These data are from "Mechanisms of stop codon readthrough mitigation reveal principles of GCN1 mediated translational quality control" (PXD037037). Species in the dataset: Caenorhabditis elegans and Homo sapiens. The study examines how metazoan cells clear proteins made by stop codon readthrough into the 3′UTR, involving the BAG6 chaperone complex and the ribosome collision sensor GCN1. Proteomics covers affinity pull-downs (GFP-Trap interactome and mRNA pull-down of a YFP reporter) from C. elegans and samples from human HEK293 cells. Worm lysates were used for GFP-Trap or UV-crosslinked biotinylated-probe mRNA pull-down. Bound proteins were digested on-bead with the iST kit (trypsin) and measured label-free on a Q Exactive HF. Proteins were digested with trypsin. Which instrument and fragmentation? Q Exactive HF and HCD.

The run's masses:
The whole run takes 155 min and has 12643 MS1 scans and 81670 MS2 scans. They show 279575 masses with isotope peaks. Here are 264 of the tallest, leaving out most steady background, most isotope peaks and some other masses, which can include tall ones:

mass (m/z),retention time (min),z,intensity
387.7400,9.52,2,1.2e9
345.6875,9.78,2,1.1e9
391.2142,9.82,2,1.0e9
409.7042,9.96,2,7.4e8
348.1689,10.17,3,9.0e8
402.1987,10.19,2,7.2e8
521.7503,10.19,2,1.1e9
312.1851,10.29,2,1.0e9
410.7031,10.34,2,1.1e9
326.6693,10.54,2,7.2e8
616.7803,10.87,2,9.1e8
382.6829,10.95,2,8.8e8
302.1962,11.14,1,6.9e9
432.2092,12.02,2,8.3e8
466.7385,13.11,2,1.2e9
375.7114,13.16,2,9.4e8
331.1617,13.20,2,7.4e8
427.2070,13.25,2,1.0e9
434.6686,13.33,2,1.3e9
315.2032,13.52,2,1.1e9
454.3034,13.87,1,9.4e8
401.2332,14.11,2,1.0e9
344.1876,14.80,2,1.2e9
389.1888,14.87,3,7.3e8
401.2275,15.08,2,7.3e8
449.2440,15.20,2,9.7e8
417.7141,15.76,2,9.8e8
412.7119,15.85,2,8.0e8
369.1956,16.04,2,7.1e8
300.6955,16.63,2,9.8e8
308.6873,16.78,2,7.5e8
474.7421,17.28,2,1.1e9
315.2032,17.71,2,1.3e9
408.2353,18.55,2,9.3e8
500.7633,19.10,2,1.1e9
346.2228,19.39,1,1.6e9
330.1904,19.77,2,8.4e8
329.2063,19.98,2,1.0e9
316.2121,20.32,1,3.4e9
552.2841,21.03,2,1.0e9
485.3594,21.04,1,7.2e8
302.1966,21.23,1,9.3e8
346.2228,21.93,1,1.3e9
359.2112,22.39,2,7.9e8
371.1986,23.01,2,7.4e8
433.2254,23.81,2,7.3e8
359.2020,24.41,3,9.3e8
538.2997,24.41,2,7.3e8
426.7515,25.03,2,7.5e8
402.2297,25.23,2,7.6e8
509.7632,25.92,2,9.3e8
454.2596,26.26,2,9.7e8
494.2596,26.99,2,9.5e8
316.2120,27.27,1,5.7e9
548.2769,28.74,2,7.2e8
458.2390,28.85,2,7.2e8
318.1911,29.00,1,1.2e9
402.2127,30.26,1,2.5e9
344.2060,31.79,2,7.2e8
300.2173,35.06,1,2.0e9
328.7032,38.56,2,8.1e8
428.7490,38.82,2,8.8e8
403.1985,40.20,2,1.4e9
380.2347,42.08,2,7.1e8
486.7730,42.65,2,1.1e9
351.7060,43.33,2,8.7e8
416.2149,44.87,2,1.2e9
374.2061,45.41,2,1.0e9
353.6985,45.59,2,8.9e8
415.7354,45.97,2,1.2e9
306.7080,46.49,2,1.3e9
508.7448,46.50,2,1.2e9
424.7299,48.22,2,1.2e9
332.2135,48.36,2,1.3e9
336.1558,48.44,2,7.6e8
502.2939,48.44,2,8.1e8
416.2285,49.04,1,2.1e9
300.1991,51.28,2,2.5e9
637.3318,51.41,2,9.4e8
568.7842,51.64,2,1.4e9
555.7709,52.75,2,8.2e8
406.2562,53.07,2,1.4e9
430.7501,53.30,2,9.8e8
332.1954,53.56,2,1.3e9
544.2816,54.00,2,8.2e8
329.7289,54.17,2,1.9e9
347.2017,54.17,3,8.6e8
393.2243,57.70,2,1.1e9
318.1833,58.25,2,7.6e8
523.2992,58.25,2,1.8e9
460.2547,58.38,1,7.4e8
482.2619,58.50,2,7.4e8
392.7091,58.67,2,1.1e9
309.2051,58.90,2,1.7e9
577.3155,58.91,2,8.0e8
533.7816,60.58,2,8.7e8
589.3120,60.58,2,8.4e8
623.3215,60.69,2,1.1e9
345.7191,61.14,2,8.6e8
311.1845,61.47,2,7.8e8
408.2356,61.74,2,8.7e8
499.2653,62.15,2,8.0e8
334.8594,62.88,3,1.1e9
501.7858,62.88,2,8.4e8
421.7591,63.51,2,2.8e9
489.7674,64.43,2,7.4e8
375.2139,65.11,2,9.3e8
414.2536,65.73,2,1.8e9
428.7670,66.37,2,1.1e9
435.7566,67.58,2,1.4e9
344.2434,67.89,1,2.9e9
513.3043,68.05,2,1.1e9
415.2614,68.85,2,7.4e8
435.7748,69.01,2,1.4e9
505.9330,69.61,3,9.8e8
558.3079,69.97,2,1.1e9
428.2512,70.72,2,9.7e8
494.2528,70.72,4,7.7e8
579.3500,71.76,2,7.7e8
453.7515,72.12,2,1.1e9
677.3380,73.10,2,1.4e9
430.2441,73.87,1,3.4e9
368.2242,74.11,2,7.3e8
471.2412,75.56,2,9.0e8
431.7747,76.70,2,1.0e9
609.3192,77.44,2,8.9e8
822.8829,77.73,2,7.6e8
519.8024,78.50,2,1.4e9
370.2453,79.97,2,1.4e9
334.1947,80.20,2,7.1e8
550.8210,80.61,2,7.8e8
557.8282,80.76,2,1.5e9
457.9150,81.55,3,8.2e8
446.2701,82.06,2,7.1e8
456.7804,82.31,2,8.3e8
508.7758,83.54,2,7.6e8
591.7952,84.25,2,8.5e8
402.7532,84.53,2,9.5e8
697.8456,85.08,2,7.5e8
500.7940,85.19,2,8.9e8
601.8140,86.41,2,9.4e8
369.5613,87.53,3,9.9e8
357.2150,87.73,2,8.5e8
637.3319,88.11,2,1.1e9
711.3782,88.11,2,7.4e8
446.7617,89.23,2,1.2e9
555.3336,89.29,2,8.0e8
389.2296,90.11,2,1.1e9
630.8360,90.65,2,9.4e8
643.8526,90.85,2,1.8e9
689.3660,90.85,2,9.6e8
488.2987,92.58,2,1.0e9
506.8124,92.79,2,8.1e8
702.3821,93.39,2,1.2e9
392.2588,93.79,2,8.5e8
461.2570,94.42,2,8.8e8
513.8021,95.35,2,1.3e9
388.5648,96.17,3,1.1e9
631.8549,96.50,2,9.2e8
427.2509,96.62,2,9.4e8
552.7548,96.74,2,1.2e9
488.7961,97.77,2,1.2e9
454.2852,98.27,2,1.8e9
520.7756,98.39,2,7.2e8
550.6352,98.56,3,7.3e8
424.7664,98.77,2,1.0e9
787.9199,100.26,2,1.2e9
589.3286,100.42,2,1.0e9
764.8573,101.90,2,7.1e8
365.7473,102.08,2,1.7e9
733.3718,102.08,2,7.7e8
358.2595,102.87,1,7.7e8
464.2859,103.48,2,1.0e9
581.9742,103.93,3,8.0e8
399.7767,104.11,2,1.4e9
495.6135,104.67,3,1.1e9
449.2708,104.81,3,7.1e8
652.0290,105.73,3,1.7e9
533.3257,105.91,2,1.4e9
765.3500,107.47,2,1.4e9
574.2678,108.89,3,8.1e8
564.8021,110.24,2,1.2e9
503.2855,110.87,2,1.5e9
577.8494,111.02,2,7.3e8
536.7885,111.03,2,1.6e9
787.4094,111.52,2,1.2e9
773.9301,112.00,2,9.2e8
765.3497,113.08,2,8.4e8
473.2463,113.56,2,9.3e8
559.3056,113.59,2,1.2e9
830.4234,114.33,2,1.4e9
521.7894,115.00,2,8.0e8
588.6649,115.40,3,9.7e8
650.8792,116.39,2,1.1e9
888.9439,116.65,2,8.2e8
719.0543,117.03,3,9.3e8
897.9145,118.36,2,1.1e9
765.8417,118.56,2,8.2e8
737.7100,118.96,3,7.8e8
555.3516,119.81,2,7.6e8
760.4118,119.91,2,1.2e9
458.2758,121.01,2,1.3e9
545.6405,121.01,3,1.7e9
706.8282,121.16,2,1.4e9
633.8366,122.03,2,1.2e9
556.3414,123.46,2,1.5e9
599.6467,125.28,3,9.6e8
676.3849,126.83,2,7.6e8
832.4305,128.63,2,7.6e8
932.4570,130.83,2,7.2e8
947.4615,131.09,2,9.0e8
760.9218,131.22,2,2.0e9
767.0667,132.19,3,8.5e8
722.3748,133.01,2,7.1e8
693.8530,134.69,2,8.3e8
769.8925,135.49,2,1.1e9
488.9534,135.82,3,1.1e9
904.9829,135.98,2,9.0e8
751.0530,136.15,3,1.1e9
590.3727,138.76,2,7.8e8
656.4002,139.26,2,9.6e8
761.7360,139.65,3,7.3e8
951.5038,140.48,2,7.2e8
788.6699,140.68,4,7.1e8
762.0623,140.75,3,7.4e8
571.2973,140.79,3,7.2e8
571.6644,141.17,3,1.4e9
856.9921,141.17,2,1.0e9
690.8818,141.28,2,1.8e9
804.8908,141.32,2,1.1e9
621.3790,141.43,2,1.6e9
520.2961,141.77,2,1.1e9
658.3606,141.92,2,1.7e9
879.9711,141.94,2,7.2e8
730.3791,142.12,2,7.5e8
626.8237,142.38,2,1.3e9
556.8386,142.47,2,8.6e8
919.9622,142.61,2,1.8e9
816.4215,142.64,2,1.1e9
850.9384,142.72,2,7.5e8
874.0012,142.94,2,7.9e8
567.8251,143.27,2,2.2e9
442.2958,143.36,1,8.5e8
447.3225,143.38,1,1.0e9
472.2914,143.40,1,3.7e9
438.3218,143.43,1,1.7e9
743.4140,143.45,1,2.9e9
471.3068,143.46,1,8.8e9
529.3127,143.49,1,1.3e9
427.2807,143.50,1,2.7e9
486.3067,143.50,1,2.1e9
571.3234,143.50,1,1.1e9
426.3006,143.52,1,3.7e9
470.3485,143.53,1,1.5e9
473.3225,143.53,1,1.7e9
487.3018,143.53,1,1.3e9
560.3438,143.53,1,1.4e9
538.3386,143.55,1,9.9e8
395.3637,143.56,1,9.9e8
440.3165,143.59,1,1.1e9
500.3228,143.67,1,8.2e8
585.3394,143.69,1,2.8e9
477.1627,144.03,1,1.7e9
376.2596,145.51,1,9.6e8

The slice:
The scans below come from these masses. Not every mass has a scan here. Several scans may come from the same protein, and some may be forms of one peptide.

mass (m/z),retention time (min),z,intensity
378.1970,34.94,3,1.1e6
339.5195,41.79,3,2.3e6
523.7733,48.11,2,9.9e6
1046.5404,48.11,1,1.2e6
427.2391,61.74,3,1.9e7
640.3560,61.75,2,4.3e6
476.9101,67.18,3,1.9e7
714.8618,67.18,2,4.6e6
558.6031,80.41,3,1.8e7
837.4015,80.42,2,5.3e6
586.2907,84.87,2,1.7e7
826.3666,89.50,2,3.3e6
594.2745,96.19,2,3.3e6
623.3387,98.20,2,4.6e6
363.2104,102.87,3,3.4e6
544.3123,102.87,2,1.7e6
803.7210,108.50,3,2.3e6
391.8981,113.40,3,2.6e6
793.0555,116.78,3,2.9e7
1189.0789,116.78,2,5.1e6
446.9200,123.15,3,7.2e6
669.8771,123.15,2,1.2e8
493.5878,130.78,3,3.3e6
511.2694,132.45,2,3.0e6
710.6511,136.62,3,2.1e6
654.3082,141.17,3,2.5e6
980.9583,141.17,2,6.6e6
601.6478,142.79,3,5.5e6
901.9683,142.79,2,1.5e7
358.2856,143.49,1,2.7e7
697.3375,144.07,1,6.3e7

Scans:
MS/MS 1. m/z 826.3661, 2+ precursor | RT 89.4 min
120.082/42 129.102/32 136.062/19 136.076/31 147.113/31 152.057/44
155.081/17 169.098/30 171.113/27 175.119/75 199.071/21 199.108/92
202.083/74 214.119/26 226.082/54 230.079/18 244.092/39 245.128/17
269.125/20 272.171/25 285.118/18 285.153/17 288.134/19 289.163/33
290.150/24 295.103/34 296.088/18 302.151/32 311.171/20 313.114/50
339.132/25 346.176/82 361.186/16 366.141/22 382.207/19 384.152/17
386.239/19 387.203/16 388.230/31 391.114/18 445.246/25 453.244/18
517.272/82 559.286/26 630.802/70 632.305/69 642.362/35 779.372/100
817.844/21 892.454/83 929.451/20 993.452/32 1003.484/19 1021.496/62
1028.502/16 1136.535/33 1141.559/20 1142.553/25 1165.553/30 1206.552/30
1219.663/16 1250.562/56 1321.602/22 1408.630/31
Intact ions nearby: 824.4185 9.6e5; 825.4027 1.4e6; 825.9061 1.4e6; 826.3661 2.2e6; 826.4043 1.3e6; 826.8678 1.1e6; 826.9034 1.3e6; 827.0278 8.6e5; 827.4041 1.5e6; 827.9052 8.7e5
What each peak is: y1 +R = 175.119, y2 +N = 289.163, y3 +V = 388.230, y4 +E = 517.272, y5 +D = 632.305, y6 +F = 779.372, y7 +L = 892.454, y8 +E = 1021.496, y9 +D = 1136.535, y10 +N = 1250.562, y11 +A = 1321.602, y12 +S = 1408.630, b2 +EN = 244.092, y8-H2O = 1003.484, b2-H2O = 226.082, b3-H2O = 313.114, b4-H2O = 384.152, precursor-NH3²⁺ = 817.844, NS internal = 202.083, VN internal = 214.119, ND internal = 230.079, immonium F = 120.082
First choice: ENSANDELFDEVNR
Est. probability: 99%
Could also be: none
From: Laminin-like protein lam-2 (lam-2, Q18823)

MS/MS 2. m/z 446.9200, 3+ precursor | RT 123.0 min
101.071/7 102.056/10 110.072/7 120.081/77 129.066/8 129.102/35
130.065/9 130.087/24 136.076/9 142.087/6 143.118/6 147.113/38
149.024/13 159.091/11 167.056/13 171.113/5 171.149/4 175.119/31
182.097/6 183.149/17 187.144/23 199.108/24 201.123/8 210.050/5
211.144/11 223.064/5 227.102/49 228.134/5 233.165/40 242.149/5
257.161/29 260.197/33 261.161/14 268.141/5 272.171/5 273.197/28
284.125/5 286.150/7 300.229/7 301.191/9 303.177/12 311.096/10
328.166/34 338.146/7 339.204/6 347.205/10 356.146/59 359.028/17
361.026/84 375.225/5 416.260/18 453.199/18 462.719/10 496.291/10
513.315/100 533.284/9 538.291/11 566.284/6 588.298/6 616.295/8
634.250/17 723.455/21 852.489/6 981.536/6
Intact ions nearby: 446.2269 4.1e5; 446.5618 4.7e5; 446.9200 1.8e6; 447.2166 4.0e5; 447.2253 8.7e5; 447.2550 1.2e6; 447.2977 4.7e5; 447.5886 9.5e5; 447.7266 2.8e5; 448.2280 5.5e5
What each peak is: y1 +R = 175.119, y2 +Q = 303.177, y3 +L = 416.260, y4 +P = 513.315, y4²⁺ = 257.161, y6 +PL = 723.455, y7 +E = 852.489, y8 +E = 981.536, b2 +FL = 261.161, b5 +PEE = 616.295, y2-NH3 = 286.150, y4-NH3 = 496.291, a2 = 233.165, PLQ internal = 339.204, PEE internal = 356.146, PEEP internal = 453.199, PEEPL internal = 566.284, immonium Q = 101.071, immonium E = 102.056, immonium F = 120.081
First choice: FLPEEPLPLQR
Est. probability: 99%
Could also be: none
From: MICOS complex subunit MIC27 (moma-1, Q21154)

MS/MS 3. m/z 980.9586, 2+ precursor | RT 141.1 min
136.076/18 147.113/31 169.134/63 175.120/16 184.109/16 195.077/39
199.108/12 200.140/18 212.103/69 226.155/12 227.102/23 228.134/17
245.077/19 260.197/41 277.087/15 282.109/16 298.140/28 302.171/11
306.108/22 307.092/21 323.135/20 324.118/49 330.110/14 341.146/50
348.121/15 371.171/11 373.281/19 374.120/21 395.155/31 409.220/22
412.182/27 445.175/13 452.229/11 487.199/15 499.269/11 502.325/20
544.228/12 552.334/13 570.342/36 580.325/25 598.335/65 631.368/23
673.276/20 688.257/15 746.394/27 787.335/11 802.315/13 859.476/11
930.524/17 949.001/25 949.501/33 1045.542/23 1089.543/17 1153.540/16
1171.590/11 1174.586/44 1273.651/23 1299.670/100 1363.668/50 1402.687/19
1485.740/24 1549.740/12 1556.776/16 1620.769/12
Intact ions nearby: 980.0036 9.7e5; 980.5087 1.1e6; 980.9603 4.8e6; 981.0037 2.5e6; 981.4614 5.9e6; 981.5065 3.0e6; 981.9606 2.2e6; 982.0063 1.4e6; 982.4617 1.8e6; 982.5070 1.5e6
What each peak is: y1 +K = 147.113, y2 +L = 260.197, y3 +I = 373.281, y4 +E = 502.325, y5 +E = 631.368, y6 +D = 746.394, y7 +I = 859.476, y8 +A = 930.524, y9 +D = 1045.542, y10 +E = 1174.586, y11 +V = 1273.651, y12 +E = 1402.687, y13 +M[Oxidation] = 1549.740, y14 +A = 1620.769, b2 +NP = 212.103, b3 +E = 341.146, b4 +A = 412.182, b6 +M[Oxidation]E = 688.257, b7 +V = 787.335, y13-CH4SO = 1485.740, y14-CH4SO = 1556.776, b2-NH3 = 195.077, b3-H2O = 323.135, b3-NH3 = 324.118, b4-NH3 = 395.155, a2 = 184.109, PE-CO internal = 199.108, PE internal = 227.102, ED internal = 245.077, M[Oxidation]E internal = 277.087, PEA internal = 298.140, EAM[Oxidation]-H2O internal = 330.110, EAM[Oxidation] internal = 348.121, DEE internal = 374.120, PEAM[Oxidation] internal = 445.175
First choice: NPEAM[Oxidation]EVEDAIDEEILK
Est. probability: 99%
Could also be: none
From: 26S protease regulatory subunit 6A (rpt-5, O76371)

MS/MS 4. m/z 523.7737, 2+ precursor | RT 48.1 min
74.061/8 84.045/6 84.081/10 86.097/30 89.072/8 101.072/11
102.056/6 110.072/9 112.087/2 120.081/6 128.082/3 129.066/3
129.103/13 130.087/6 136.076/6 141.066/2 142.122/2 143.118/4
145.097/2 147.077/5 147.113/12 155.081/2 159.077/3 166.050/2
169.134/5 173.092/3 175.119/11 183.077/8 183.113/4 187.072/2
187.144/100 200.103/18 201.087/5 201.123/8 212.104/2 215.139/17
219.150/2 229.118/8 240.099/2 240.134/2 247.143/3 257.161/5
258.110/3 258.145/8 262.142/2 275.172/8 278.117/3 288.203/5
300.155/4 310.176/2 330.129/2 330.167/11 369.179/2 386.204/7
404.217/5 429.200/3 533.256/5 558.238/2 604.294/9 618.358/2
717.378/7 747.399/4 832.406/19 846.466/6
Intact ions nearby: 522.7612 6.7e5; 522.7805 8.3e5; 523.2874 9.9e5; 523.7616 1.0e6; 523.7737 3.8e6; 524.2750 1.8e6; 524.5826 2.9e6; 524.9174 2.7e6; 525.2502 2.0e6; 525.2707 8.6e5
What each peak is: y1 +K = 147.113, y2 +Q = 275.172, y3 +E = 404.217, y4 +E = 533.256, y5 +A = 604.294, y6 +L = 717.378, y7 +D = 832.406, b2 +TL = 215.139, b3 +D = 330.167, y1-H2O = 129.103, y1-NH3 = 130.087, y2-H2O = 257.161, y2-NH3 = 258.145, y3-H2O = 386.204, a1 = 74.061, a2 = 187.144, AE-CO internal = 173.092, AE-H2O internal = 183.077, AE internal = 201.087, LD-CO internal = 201.123, LD internal = 229.118, EQ-H2O internal = 240.099, EQ internal = 258.110, DLA internal = 300.155, AEE internal = 330.129, DLAE internal = 429.200, immonium E-H2O = 84.045, immonium K-NH3 = 84.081, immonium L/I = 86.097, immonium Q = 101.072, immonium E = 102.056
First choice: TLDLAEEQK
Est. probability: 99%
Could also be: none
From: Laminin-like protein lam-2 (lam-2, Q18823)

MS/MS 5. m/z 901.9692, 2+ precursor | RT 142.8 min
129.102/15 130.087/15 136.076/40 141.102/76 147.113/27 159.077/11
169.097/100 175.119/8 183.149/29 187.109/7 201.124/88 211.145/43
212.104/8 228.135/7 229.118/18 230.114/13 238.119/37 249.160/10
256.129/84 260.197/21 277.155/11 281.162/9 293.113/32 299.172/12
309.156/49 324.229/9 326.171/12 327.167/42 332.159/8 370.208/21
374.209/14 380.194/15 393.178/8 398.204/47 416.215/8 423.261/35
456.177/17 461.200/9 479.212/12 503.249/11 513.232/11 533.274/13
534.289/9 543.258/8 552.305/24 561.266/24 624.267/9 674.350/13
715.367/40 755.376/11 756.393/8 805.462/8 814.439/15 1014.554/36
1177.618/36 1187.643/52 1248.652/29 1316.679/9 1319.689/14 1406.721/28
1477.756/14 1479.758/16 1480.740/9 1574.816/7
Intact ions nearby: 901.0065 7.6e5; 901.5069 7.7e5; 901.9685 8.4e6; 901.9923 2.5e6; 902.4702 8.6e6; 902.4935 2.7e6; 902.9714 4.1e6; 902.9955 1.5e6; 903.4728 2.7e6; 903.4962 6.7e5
What each peak is: y1 +K = 147.113, y2 +L = 260.197, y3 +Y = 423.261, y4 +E = 552.305, y5 +Y = 715.367, y6 +V = 814.439, y8 +LS = 1014.554, y9 +Y = 1177.618, y10 +A = 1248.652, y11 +A = 1319.689, y12 +S = 1406.721, y13 +A = 1477.756, y14 +P = 1574.816, b2 +DI = 229.118, b3 +P = 326.171, y1-H2O = 129.102, y1-NH3 = 130.087, y4-H2O = 534.289, a2 = 201.124, ASA-H2O internal = 212.104, ASA internal = 230.114, PAS-H2O internal = 238.119, PAS internal = 256.129, PASA internal = 327.167, SAAY internal = 393.178, PASAA internal = 398.204, YEY internal = 456.177, SVYE internal = 479.212, PASAAY internal = 561.266, immonium Y = 136.076
First choice: DIPASAAYLSVYEYLK
Est. probability: 99%
Could also be: none
From: Protein dif-1 (dif-1, Q27257)

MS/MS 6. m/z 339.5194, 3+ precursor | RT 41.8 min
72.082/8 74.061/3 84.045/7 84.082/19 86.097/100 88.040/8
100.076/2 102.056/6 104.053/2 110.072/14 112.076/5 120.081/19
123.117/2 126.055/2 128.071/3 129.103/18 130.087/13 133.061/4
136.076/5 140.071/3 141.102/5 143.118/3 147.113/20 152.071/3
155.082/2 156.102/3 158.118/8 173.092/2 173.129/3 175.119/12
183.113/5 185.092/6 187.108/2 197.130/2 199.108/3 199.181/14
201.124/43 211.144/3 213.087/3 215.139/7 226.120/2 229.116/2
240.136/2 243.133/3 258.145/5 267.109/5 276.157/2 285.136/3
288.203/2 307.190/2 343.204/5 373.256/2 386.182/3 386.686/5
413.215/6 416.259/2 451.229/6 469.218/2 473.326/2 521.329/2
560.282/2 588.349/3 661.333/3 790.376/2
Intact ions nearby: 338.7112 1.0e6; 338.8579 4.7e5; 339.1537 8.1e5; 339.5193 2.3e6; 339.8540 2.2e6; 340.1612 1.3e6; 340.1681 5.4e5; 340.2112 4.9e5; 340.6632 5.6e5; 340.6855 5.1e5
What each peak is: y1 +K = 147.113, y1²⁺ = 74.061, y2 +E = 276.157, y3 +H = 413.215, y4 +F = 560.282, y5 +T = 661.333, y6 +E = 790.376, y1-H2O = 129.103, y1-NH3 = 130.087, y2-H2O = 258.145, y6-H2O²⁺ = 386.686, a2 = 199.181, IE-CO internal = 215.139, IE internal = 243.133, HE internal = 267.109, FH internal = 285.136, TFH internal = 386.182, immonium E-H2O = 84.045, immonium K-NH3 = 84.082, immonium L/I = 86.097, immonium E = 102.056, immonium H = 110.072, immonium F = 120.081
First choice: LIETFHEK
Est. probability: 99%
Could also be: none
From: Abnormal embryogenesis protein 30 (emb-30, P34441)

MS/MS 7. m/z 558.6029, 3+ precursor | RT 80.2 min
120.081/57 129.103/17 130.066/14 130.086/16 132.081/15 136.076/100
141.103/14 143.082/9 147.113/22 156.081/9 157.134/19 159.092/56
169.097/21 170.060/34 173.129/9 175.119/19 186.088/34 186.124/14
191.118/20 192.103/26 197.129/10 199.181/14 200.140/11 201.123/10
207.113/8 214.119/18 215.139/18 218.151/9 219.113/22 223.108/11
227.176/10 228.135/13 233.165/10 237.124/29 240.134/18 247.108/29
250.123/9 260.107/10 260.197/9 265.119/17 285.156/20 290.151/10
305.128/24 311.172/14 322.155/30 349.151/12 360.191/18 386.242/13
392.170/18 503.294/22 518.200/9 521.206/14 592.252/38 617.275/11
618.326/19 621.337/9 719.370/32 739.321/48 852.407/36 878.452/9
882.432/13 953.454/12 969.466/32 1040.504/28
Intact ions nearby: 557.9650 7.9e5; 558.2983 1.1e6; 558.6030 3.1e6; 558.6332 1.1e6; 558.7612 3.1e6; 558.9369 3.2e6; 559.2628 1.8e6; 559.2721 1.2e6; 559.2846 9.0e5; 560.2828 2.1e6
What each peak is: y1 +K = 147.113, y4 +AER = 503.294, y5 +D = 618.326, y6 +T = 719.370, y6²⁺ = 360.191, y7 +Y = 882.432, y8 +S = 969.466, y9 +A = 1040.504, y1-H2O = 129.103, y1-NH3 = 130.086, b4-NH3 = 518.200, b5-NH3 = 617.275, a2 = 322.155, ANV internal = 285.156, YAN internal = 349.151, immonium Y = 136.076, immonium W = 159.092
First choice: WYANVASYTDAERK
Est. probability: 99%
Could also be: none
From: Probable elongation factor 1-beta/1-delta 1 (eef-1B.1, P34460)

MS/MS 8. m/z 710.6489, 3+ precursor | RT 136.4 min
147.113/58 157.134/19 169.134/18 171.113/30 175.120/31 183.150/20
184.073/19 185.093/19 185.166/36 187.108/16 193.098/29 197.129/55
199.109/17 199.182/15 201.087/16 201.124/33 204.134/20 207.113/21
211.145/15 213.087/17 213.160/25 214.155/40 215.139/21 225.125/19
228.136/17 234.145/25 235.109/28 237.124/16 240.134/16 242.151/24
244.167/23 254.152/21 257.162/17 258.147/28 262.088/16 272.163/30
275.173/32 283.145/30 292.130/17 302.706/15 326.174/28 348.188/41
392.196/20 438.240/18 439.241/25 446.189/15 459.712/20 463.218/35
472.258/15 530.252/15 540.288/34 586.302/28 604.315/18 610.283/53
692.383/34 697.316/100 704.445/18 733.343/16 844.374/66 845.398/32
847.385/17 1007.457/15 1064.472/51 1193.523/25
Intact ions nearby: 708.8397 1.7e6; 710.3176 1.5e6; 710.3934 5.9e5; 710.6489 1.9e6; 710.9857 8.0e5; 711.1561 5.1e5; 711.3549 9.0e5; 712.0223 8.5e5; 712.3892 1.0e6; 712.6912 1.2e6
What each peak is: y1 +K = 147.113, y2 +S = 234.145, y3 +N = 348.188, y4 +D = 463.218, y5 +F = 610.283, y6 +S = 697.316, y7 +F = 844.374, y8 +Y = 1007.457, y9 +G = 1064.472, y10 +E = 1193.523, b2 +QL = 242.151, b6 = 604.315, y4-NH3 = 446.189, b2-NH3 = 225.125, b3-NH3 = 326.174, b4-H2O = 472.258, b5-NH3 = 530.252, b6-H2O = 586.302, b7-H2O = 733.343, b8-H2O = 847.385, a2 = 214.155, LT-H2O internal = 197.129, AE internal = 201.087, FS-CO internal = 207.113, LT internal = 215.139, FS internal = 235.109, M[Oxidation]N internal = 262.088
First choice: QLTFGGM[Oxidation]NAEGYFSFDNSK with an M+1 precursor
Est. probability: 98%
Could also be: none
From: Protein TolB (tag-10, G5EG67)

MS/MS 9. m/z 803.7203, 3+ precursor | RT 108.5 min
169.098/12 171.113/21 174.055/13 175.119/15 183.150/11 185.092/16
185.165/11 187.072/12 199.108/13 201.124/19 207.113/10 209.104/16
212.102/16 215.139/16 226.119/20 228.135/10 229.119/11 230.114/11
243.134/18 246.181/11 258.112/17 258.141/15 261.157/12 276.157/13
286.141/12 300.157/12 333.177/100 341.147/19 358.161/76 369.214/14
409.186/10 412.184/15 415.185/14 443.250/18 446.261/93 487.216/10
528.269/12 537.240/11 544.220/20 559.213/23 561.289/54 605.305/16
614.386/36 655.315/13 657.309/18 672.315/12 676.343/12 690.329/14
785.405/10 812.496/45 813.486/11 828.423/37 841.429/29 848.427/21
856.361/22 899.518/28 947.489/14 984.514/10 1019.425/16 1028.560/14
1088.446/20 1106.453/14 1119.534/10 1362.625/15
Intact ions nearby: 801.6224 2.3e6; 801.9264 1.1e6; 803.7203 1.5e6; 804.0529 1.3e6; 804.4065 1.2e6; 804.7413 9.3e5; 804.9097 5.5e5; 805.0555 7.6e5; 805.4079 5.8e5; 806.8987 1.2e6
What each peak is: y2 +VK = 246.181, y6 = 614.386, y8 +PT = 812.496, y9 +S = 899.518, y10 +E = 1028.560, b2 +AH = 209.104, b4 +AE = 409.186, b5 +Q = 537.240, b7 +TW[Dioxidation] = 856.361, b8 +Y = 1019.425, b9 +S = 1106.453, b9-H2O = 1088.446
First choice: AHAEQTW[Dioxidation]YSFQESPTPSAIVK
Est. probability: 90%
Could also be: none
From: MICOS complex subunit MIC27 (moma-1, Q21154)

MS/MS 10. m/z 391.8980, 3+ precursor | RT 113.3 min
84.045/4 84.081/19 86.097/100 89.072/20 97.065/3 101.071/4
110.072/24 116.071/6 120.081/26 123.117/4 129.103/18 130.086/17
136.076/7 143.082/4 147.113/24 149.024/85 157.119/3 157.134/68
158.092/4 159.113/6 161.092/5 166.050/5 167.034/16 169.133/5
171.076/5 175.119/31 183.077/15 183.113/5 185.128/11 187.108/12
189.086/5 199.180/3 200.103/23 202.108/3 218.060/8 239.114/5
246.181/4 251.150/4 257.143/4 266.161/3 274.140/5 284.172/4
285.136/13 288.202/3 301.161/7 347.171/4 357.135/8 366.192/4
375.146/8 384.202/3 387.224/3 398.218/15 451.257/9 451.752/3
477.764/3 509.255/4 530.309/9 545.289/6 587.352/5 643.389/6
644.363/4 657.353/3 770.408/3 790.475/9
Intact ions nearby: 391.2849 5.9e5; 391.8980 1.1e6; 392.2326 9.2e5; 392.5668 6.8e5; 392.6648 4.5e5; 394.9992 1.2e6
What each peak is: y1 +K = 147.113, y2 +V = 246.181, y4 +HF = 530.309, y5 +I = 643.389, b2 +AI = 185.128, y1-H2O = 129.103, y1-NH3 = 130.086, y4-NH3²⁺ = 257.143, y6-NH3²⁺ = 387.224, a2 = 157.134, AQ internal = 200.103, IH internal = 251.150, HF internal = 285.136, AQF internal = 347.171, HFV internal = 384.202, FIH internal = 398.218, FIHF internal = 545.289, immonium Q-NH3 = 84.045, immonium K-NH3 = 84.081, immonium L/I = 86.097, immonium Q = 101.071, immonium H = 110.072, immonium F = 120.081
First choice: AIAQFIHFVK
Est. probability: 99%
Could also be: none
From: Uncharacterized protein B0464.6 (B0464.6, Q03564)

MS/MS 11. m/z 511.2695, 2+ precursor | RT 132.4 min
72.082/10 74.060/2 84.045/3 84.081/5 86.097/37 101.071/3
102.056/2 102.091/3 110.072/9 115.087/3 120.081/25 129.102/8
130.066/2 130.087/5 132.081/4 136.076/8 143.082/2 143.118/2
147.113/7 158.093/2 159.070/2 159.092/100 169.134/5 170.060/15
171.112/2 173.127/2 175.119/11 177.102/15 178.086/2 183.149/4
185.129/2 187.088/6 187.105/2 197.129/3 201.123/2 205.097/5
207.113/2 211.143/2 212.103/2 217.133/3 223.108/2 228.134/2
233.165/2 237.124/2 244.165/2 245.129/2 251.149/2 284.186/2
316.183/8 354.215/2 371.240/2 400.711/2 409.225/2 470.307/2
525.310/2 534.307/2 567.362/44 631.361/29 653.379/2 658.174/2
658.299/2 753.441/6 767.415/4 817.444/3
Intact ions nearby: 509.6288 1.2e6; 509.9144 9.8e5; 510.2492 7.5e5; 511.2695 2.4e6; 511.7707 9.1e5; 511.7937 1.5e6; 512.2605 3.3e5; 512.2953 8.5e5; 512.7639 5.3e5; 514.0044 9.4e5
What each peak is: y1 +R = 175.119, y4 +VM[Oxidation]L = 534.307, y5 +P = 631.361, y5²⁺ = 316.183, y6 +W = 817.444, y6²⁺ = 409.225, b2 +GF = 205.097, y1-NH3 = 158.093, y3-CH4SO = 371.240, y4-CH4SO = 470.307, y5-CH4SO = 567.362, y5-CH4SO²⁺ = 284.186, y6-CH4SO = 753.441, y6-NH3²⁺ = 400.711, b2-H2O = 187.088, a2 = 177.102, PV-CO internal = 169.134, PV internal = 197.129, immonium V = 72.082, immonium L/I = 86.097, immonium F = 120.081, immonium W = 159.092
First choice: GFWPVM[Oxidation]LR
Est. probability: 95%
Could also be: none
From: Protein dif-1 (dif-1, Q27257)

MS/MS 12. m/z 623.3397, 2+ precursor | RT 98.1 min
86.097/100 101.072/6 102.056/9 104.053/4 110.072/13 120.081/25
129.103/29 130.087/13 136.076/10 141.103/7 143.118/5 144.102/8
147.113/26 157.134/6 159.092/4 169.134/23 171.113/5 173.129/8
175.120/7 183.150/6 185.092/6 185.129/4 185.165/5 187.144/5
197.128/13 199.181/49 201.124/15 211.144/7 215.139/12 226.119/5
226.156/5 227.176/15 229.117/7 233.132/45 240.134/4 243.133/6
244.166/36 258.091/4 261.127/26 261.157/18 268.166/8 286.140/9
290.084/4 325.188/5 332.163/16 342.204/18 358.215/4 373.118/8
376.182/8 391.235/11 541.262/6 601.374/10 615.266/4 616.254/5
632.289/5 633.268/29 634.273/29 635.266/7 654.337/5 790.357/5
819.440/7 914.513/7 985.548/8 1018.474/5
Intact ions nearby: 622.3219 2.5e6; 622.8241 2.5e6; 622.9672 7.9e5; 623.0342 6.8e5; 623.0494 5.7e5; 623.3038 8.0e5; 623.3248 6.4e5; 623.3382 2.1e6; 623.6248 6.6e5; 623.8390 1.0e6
What each peak is: y1 +K = 147.113, y2 +P = 244.166, y3 +F = 391.235, y5 +PL = 601.374, y6²⁺ +N = 358.215, y8 +AQ = 914.513, y9 +A = 985.548, b2 +M[Oxidation]L = 261.127, b3 +A = 332.163, y1-H2O = 129.103, y1-NH3 = 130.087, y2-H2O = 226.156, b2-CH4SO = 197.128, b3-CH4SO = 268.166, a2 = 233.132, LA-CO internal = 157.134, PL-CO internal = 183.150, LA internal = 185.129, PL internal = 211.144, NPL internal = 325.188, immonium L/I = 86.097, immonium Q = 101.072, immonium M = 104.053, immonium F = 120.081
First choice: M[Oxidation]LAAQNPLFPK
Est. probability: 99%
Could also be: none
From: Splicing factor 3B subunit 4 (sap-49, Q09442)

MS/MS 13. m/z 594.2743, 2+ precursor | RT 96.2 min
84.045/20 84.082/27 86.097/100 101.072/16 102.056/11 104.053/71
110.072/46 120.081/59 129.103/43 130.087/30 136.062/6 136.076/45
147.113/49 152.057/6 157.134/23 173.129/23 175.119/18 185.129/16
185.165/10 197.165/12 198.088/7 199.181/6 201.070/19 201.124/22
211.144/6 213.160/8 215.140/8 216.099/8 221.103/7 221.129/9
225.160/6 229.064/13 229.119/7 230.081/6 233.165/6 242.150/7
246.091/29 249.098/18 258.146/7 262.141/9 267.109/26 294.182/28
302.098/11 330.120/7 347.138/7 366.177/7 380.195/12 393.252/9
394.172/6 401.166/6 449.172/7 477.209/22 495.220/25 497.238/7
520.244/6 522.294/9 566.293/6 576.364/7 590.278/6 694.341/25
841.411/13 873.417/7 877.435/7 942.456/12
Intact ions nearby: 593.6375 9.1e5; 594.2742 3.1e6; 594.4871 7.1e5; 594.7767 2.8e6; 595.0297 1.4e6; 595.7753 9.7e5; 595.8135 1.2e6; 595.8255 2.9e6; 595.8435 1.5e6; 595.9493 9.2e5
What each peak is: y1 +K = 147.113, y2 +F = 294.182, y3 +V = 393.252, y4 +E = 522.294, y6 +GD = 694.341, y7 +F = 841.411, y8 +T = 942.456, b2 +MN = 246.091, b3 +T = 347.138, y1-H2O = 129.103, y1-NH3 = 130.087, y9-NH3²⁺ = 520.244, b2-NH3 = 229.064, GDE internal = 302.098, GDEV internal = 401.166, immonium E-H2O = 84.045, immonium K-NH3 = 84.082, immonium E = 102.056, immonium M = 104.053, immonium F = 120.081
First choice: MNTFGDEVFK
Est. probability: 99%
Could also be: none
From: Laminin-like protein lam-2 (lam-2, Q18823)

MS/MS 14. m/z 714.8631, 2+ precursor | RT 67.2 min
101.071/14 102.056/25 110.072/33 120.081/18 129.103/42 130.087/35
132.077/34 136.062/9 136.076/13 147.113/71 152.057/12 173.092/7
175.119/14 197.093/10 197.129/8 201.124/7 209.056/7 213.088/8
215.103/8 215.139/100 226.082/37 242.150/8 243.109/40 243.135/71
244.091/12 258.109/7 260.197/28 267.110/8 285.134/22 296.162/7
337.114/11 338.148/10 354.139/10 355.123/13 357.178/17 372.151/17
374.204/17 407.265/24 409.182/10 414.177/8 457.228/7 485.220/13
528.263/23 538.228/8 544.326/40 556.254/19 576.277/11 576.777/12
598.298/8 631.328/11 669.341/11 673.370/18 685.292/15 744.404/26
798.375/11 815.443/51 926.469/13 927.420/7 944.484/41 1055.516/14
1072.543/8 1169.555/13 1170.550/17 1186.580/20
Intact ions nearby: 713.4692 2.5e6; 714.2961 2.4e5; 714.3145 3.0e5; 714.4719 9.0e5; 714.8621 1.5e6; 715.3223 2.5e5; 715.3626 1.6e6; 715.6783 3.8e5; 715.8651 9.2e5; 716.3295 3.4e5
What each peak is: y1 +K = 147.113, y2 +L = 260.197, y3 +F = 407.265, y4 +H = 544.326, y5 +E = 673.370, y6 +A = 744.404, y7 +A = 815.443, y8 +E = 944.484, y9 +Q = 1072.543, y10 +N = 1186.580, b2 +LE = 243.135, b3 +N = 357.178, y1-H2O = 129.103, y1-NH3 = 130.087, y8-H2O = 926.469, y9-NH3 = 1055.516, y9-NH3²⁺ = 528.263, y10-NH3 = 1169.555, a2 = 215.139, EN-H2O internal = 226.082, NQ internal = 243.109, EN internal = 244.091, QE internal = 258.109, EH internal = 267.110, HF internal = 285.134, AEH internal = 338.148, ENQ-H2O internal = 354.139, ENQ internal = 372.151, AAEH internal = 409.182, EHF internal = 414.177, immonium Q = 101.071, immonium E = 102.056, immonium H = 110.072, immonium F = 120.081, y10-NH3 iso1 = 1170.550
First choice: LENQEAAEHFLK
Est. probability: 99%
Could also be: none
From: Ribosome biogenesis protein NOP53 (Y39B6A.33, Q9NEU5)

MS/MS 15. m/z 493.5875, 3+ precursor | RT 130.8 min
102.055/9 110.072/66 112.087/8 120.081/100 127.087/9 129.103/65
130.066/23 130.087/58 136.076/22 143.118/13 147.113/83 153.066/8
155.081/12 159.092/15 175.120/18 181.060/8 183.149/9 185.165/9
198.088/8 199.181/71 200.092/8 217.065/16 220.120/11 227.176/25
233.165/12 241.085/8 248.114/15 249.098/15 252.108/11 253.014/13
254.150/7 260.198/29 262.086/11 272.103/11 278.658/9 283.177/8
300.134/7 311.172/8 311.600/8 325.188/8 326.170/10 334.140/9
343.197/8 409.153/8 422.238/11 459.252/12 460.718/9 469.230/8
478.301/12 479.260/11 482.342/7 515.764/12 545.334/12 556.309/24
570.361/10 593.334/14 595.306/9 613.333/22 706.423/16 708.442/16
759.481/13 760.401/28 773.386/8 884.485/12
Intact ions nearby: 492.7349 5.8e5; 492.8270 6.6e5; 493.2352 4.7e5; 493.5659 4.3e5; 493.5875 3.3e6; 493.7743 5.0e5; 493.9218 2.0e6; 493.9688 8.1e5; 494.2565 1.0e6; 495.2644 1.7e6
What each peak is: y1 +K = 147.113, y2 +I = 260.198, y4 +FA = 478.301, y5 +D = 593.334, y6 +L = 706.423, y7²⁺ +H = 422.238, y8²⁺ +N = 479.260, b2 +M[Oxidation]N = 262.086, b3 +F = 409.153, y1-H2O = 129.103, y1-NH3 = 130.087, b2-CH4SO = 198.088, DFA internal = 334.140, immonium H = 110.072, immonium F = 120.081
First choice: M[Oxidation]NFLNHLDFAIK
Est. probability: 99%
Could also be: none
From: glucuronosyltransferase (ugt-12, O01614)

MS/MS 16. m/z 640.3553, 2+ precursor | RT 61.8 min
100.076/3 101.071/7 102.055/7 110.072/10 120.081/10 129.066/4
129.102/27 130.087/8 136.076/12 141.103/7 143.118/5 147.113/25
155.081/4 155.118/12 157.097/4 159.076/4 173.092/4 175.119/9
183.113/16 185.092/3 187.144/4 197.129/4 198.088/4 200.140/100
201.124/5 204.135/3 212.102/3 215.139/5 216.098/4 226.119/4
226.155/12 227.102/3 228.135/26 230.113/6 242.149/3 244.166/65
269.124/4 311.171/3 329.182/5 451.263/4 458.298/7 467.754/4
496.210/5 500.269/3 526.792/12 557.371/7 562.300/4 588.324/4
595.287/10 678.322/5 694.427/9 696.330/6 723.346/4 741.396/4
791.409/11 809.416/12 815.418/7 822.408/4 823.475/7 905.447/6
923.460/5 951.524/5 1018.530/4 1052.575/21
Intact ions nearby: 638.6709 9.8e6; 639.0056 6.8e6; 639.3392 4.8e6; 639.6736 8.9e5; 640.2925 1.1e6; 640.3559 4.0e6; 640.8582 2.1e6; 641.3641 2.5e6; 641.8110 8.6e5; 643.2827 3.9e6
What each peak is: y1 +K = 147.113, y2 +P = 244.166, y4 +TL = 458.298, y5 +V = 557.371, y6 +H = 694.427, y7 +E = 823.475, y8 +Q = 951.524, y9 +T = 1052.575, y9²⁺ = 526.792, b2 +NI = 228.135, b3 +T = 329.182, b6 +QEH = 723.346, b7 +V = 822.408, b8 +T = 923.460, y1-H2O = 129.102, y1-NH3 = 130.087, y2-H2O = 226.155, y8-NH3²⁺ = 467.754, b3-H2O = 311.171, b8-H2O = 905.447, b9-H2O = 1018.530, a2 = 200.140, VT-H2O internal = 183.113, IT-CO internal = 187.144, IT-H2O internal = 197.129, VT internal = 201.124, TQ-H2O internal = 212.102, IT internal = 215.139, TQ internal = 230.113, immonium Q = 101.071, immonium E = 102.055, immonium H = 110.072
First choice: NITQEHVTLPK
Est. probability: 99%
Could also be: none
From: Ribosome biogenesis protein NOP53 (Y39B6A.33, Q9NEU5)

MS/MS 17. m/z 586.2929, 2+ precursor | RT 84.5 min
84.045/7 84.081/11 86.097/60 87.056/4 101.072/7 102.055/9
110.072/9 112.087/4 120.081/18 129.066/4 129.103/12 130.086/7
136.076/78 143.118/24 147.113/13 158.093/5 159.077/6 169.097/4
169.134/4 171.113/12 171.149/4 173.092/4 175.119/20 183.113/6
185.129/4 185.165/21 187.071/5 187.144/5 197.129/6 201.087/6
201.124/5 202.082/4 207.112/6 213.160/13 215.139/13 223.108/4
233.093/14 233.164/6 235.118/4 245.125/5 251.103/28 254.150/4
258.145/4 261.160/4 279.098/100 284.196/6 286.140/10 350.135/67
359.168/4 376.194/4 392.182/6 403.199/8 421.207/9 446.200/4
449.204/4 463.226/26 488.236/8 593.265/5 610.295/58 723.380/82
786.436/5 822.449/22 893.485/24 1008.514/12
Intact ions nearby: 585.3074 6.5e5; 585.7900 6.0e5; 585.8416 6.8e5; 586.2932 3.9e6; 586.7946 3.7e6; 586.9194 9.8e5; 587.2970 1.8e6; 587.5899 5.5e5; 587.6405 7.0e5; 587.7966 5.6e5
What each peak is: y1 +R = 175.119, y3 +NS = 376.194, y4 +S = 463.226, y5 +F = 610.295, y6 +L = 723.380, y7 +V = 822.449, y8 +A = 893.485, y9 +D = 1008.514, b2 +YD = 279.098, b3 +A = 350.135, b4 +V = 449.204, y1-NH3 = 158.093, y2-NH3 = 245.125, y3-NH3 = 359.168, y4-NH3 = 446.200, y5-NH3 = 593.265, a2 = 251.103, a4 = 421.207, AV-CO internal = 143.118, DA-CO internal = 159.077, AV internal = 171.113, VL-CO internal = 185.165, DA internal = 187.071, SN internal = 202.082, VL internal = 213.160, LF-CO internal = 233.164, LF internal = 261.160, AVL internal = 284.196, DAV internal = 286.140, immonium L/I = 86.097, immonium N = 87.056, immonium R-NH3 = 112.087, immonium F = 120.081, immonium Y = 136.076
First choice: YDAVLFSNSR
Est. probability: 99%
Could also be: none
From: V-type proton ATPase subunit S1 (vha-19, Q9TYW1)

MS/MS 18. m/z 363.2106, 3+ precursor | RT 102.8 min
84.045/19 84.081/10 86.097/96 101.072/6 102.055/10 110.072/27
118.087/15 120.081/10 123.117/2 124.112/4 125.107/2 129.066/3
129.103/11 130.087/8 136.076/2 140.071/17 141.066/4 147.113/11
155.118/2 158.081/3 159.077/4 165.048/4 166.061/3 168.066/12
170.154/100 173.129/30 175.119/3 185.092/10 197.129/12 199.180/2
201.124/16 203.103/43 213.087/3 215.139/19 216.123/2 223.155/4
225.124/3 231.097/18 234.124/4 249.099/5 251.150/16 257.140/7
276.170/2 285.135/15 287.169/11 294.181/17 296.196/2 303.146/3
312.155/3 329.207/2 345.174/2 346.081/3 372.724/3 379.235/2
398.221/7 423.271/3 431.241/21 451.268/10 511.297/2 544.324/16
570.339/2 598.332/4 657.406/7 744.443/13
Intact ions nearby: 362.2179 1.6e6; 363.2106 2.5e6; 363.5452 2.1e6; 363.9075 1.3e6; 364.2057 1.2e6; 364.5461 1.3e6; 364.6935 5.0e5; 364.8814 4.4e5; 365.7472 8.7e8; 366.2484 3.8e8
What each peak is: y1 +K = 147.113, y2 +F = 294.181, y3 +H = 431.241, y3²⁺ = 216.123, y4 +L = 544.324, y5 +I = 657.406, y5²⁺ = 329.207, y6 +S = 744.443, y6²⁺ = 372.724, b2 +TE = 231.097, y1-H2O = 129.103, y1-NH3 = 130.087, y2-H2O = 276.170, b2-H2O = 213.087, a2 = 203.103, LS-CO internal = 173.129, LS internal = 201.124, LH-CO internal = 223.155, LH internal = 251.150, HF-CO internal = 257.140, HF internal = 285.135, LHF internal = 398.221, SILH internal = 451.268, immonium E-H2O = 84.045, immonium K-NH3 = 84.081, immonium L/I = 86.097, immonium E = 102.055, immonium H = 110.072, immonium F = 120.081
First choice: TELSILHFK
Est. probability: 99%
Could also be: none
From: Autophagy-related protein 9 (atg9, Q3T903)

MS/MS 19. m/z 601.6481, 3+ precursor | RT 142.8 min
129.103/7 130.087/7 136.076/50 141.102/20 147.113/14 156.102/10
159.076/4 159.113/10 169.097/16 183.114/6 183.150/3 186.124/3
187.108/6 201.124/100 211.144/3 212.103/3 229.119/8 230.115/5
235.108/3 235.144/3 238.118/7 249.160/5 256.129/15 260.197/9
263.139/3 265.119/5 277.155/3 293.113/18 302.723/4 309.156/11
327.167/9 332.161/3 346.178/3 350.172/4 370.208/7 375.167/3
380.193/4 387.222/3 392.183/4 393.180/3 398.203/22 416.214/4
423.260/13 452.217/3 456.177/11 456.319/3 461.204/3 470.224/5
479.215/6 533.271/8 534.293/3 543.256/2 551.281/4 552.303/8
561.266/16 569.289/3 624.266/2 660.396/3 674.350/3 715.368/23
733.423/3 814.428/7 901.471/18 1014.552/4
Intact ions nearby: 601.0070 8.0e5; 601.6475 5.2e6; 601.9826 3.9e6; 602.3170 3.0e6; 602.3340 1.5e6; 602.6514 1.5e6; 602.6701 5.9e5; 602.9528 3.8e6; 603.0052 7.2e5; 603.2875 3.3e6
The same neutral mass as scan 5, at another charge and at about the same time. Shared peaks include that scan's b2, y1, y2, y3, y4, y5, y6 and y8.
What each peak is: y1 +K = 147.113, y2 +L = 260.197, y3 +Y = 423.260, y4 +E = 552.303, y5 +Y = 715.368, y6 +V = 814.428, y7 +S = 901.471, y8 +L = 1014.552, b2 +DI = 229.119, y1-H2O = 129.103, y1-NH3 = 130.087, y4-H2O = 534.293, a2 = 201.124, PA-CO internal = 141.102, AS internal = 159.076, SV-CO internal = 159.113, PA internal = 169.097, IP-CO internal = 183.150, SV internal = 187.108, IP internal = 211.144, ASA-H2O internal = 212.103, ASA internal = 230.115, AY internal = 235.108, VY-CO internal = 235.144, PAS-H2O internal = 238.118, YL-CO internal = 249.160, PAS internal = 256.129, VY internal = 263.139, YE-CO internal = 265.119, YL internal = 277.155, YE internal = 293.113, PASA internal = 327.167, SVY-H2O internal = 332.161, SVY internal = 350.172, VYE internal = 392.183, SAAY internal = 393.180, PASAA internal = 398.203, YEY internal = 456.177, SVYE internal = 479.215, PASAAY internal = 561.266, immonium Y = 136.076
First choice: DIPASAAYLSVYEYLK
Est. probability: 99%
Could also be: none
From: Protein dif-1 (dif-1, Q27257)

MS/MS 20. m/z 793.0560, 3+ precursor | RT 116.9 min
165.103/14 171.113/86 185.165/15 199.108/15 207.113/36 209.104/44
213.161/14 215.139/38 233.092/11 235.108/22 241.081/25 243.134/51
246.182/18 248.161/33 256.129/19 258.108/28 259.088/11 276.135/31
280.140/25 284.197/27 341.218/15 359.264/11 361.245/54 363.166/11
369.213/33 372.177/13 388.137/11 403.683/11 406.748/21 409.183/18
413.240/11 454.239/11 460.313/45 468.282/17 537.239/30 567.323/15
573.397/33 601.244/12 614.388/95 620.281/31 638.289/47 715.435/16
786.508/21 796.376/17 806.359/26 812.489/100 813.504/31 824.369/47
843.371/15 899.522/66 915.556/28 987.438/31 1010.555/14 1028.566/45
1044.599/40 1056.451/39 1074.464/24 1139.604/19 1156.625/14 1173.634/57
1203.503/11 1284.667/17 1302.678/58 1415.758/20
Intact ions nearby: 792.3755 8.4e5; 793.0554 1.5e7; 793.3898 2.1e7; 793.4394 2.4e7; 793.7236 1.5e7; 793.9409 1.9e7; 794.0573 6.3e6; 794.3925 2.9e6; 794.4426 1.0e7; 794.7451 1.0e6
Relative to scan 9, the neutral mass is about 31.99 Da lighter. Recurring here: that scan's b2, b4, b5, y2, y6, y8, y9 and y10. Moved by the same mass: that scan's b7 to 824.369, b8 to 987.438, b9 to 1074.464.
What each peak is: y2 +VK = 246.182, y3 +I = 359.264, y6 +PSA = 614.388, y7 +T = 715.435, y8 +P = 812.489, y8²⁺ = 406.748, y9 +S = 899.522, y10 +E = 1028.566, y11 +Q = 1156.625, b2 +AH = 209.104, b3 +A = 280.140, b4 +E = 409.183, b5 +Q = 537.239, b6 +T = 638.289, b7 +W = 824.369, b8 +Y = 987.438, b9 +S = 1074.464, y10-H2O = 1010.555, y11-NH3 = 1139.604, b6-H2O = 620.281, b7-H2O = 806.359, b7-H2O²⁺ = 403.683, b9-H2O = 1056.451, a7 = 796.376, PT-CO internal = 171.113, IV-CO internal = 185.165, PT internal = 199.108, SF-CO internal = 207.113, IV internal = 213.161, SF internal = 235.108, PSA internal = 256.129, EQ internal = 258.108, FQ internal = 276.135, AIV internal = 284.197, SFQ internal = 363.166, PSAI internal = 369.213, PSAIV internal = 468.282
First choice: AHAEQTWYSFQESPTPSAIVK
Est. probability: 99%
Could also be: none
From: MICOS complex subunit MIC27 (moma-1, Q21154)

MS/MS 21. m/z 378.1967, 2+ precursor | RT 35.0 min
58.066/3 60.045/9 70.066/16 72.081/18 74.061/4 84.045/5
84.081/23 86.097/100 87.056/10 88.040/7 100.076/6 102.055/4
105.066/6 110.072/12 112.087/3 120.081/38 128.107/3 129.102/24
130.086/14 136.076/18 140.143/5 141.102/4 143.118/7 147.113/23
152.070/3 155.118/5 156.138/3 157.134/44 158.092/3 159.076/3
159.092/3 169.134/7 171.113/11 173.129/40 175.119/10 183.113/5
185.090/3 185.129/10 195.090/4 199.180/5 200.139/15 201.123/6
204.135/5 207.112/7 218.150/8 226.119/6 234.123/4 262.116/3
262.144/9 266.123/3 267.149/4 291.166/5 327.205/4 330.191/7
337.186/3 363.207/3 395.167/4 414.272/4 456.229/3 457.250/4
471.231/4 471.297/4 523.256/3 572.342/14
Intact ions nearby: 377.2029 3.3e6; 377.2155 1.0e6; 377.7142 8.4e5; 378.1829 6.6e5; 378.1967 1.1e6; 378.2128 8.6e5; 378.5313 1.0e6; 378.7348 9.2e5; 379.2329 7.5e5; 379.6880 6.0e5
What each peak is: none
First choice: unidentified

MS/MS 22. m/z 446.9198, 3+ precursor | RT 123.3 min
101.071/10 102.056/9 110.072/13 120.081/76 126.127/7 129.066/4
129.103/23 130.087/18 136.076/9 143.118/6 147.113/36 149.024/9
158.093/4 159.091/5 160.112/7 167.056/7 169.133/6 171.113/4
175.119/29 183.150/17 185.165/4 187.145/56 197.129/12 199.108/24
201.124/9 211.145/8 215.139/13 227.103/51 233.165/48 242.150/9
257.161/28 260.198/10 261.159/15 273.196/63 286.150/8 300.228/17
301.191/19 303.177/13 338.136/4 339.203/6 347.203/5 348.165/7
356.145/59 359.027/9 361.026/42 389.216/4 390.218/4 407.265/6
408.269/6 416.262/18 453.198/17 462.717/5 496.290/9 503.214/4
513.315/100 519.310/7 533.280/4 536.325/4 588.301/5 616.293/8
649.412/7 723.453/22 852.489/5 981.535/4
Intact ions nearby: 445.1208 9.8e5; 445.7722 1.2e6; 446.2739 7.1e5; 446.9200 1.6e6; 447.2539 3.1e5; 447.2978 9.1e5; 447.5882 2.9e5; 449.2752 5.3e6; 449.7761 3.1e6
The same precursor as scan 2 and at about the same time. The peaks in common include scan 2's y1, y2, y3, y4, y4²⁺, y6, y7 and y8.
What each peak is: y1 +R = 175.119, y2 +Q = 303.177, y3 +L = 416.262, y4 +P = 513.315, y4²⁺ = 257.161, y6 +PL = 723.453, y7 +E = 852.489, y8 +E = 981.535, b2 +FL = 261.159, b5 +PEE = 616.293, y1-NH3 = 158.093, y2-NH3 = 286.150, y4-NH3 = 496.290, a2 = 233.165, a5 = 588.301, PEE-H2O internal = 338.136, PLQ internal = 339.203, PEE internal = 356.145, PEEP internal = 453.198, immonium Q = 101.071, immonium E = 102.056, immonium F = 120.081
First choice: FLPEEPLPLQR
Est. probability: 99%
Could also be: none
From: MICOS complex subunit MIC27 (moma-1, Q21154)

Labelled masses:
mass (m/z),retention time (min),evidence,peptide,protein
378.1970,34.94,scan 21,unlabelled,-
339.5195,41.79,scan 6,LIETFHEK,emb-30
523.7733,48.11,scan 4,TLDLAEEQK,lam-2
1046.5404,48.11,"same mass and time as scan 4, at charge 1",TLDLAEEQK,lam-2
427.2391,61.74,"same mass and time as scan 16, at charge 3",NITQEHVTLPK,Y39B6A.33
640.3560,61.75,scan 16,NITQEHVTLPK,Y39B6A.33
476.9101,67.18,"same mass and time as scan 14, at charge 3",LENQEAAEHFLK,Y39B6A.33
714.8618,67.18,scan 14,LENQEAAEHFLK,Y39B6A.33
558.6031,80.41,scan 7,WYANVASYTDAERK,eef-1B.1
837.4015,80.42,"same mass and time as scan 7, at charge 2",WYANVASYTDAERK,eef-1B.1
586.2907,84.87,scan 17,YDAVLFSNSR,vha-19
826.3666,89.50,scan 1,ENSANDELFDEVNR,lam-2
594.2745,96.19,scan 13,MNTFGDEVFK,lam-2
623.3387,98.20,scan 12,M[Oxidation]LAAQNPLFPK,sap-49
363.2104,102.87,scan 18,TELSILHFK,atg9
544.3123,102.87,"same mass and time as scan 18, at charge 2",TELSILHFK,atg9
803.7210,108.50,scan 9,AHAEQTW[Dioxidation]YSFQESPTPSAIVK,moma-1
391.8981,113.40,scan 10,AIAQFIHFVK,B0464.6
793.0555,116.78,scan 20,AHAEQTWYSFQESPTPSAIVK,moma-1
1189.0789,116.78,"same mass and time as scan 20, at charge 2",AHAEQTWYSFQESPTPSAIVK,moma-1
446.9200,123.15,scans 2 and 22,FLPEEPLPLQR,moma-1
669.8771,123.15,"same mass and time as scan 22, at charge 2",FLPEEPLPLQR,moma-1
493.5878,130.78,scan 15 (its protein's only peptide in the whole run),M[Oxidation]NFLNHLDFAIK,ugt-12 (rests on one peptide)
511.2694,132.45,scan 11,GFWPVM[Oxidation]LR,dif-1
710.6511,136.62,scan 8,QLTFGGM[Oxidation]NAEGYFSFDNSK with an M+1 precursor,tag-10
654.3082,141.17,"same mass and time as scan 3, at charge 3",NPEAM[Oxidation]EVEDAIDEEILK,rpt-5
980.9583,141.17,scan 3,NPEAM[Oxidation]EVEDAIDEEILK,rpt-5
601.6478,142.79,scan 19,DIPASAAYLSVYEYLK,dif-1
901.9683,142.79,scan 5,DIPASAAYLSVYEYLK,dif-1
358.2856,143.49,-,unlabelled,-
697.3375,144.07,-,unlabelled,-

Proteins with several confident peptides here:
- Scans 1, 4 and 13: 3 peptides of Laminin-like protein lam-2 (lam-2, Q18823). These scans cover residues 257-266, 1265-1273 and 1324-1337 of its 1633 residues.
- Scans 2, 9, 20 and 22: 2 peptides of MICOS complex subunit MIC27 (moma-1, Q21154). These scans cover residues 62-72 and 174-194 of its 201 residues.
- Scans 5, 11 and 19: 2 peptides of Protein dif-1 (dif-1, Q27257). These scans cover residues 176-191 and 264-271 of its 312 residues.
- Scans 14 and 16: 2 peptides of Ribosome biogenesis protein NOP53 (Y39B6A.33, Q9NEU5). These scans cover residues 85-95 and 150-161 of its 438 residues.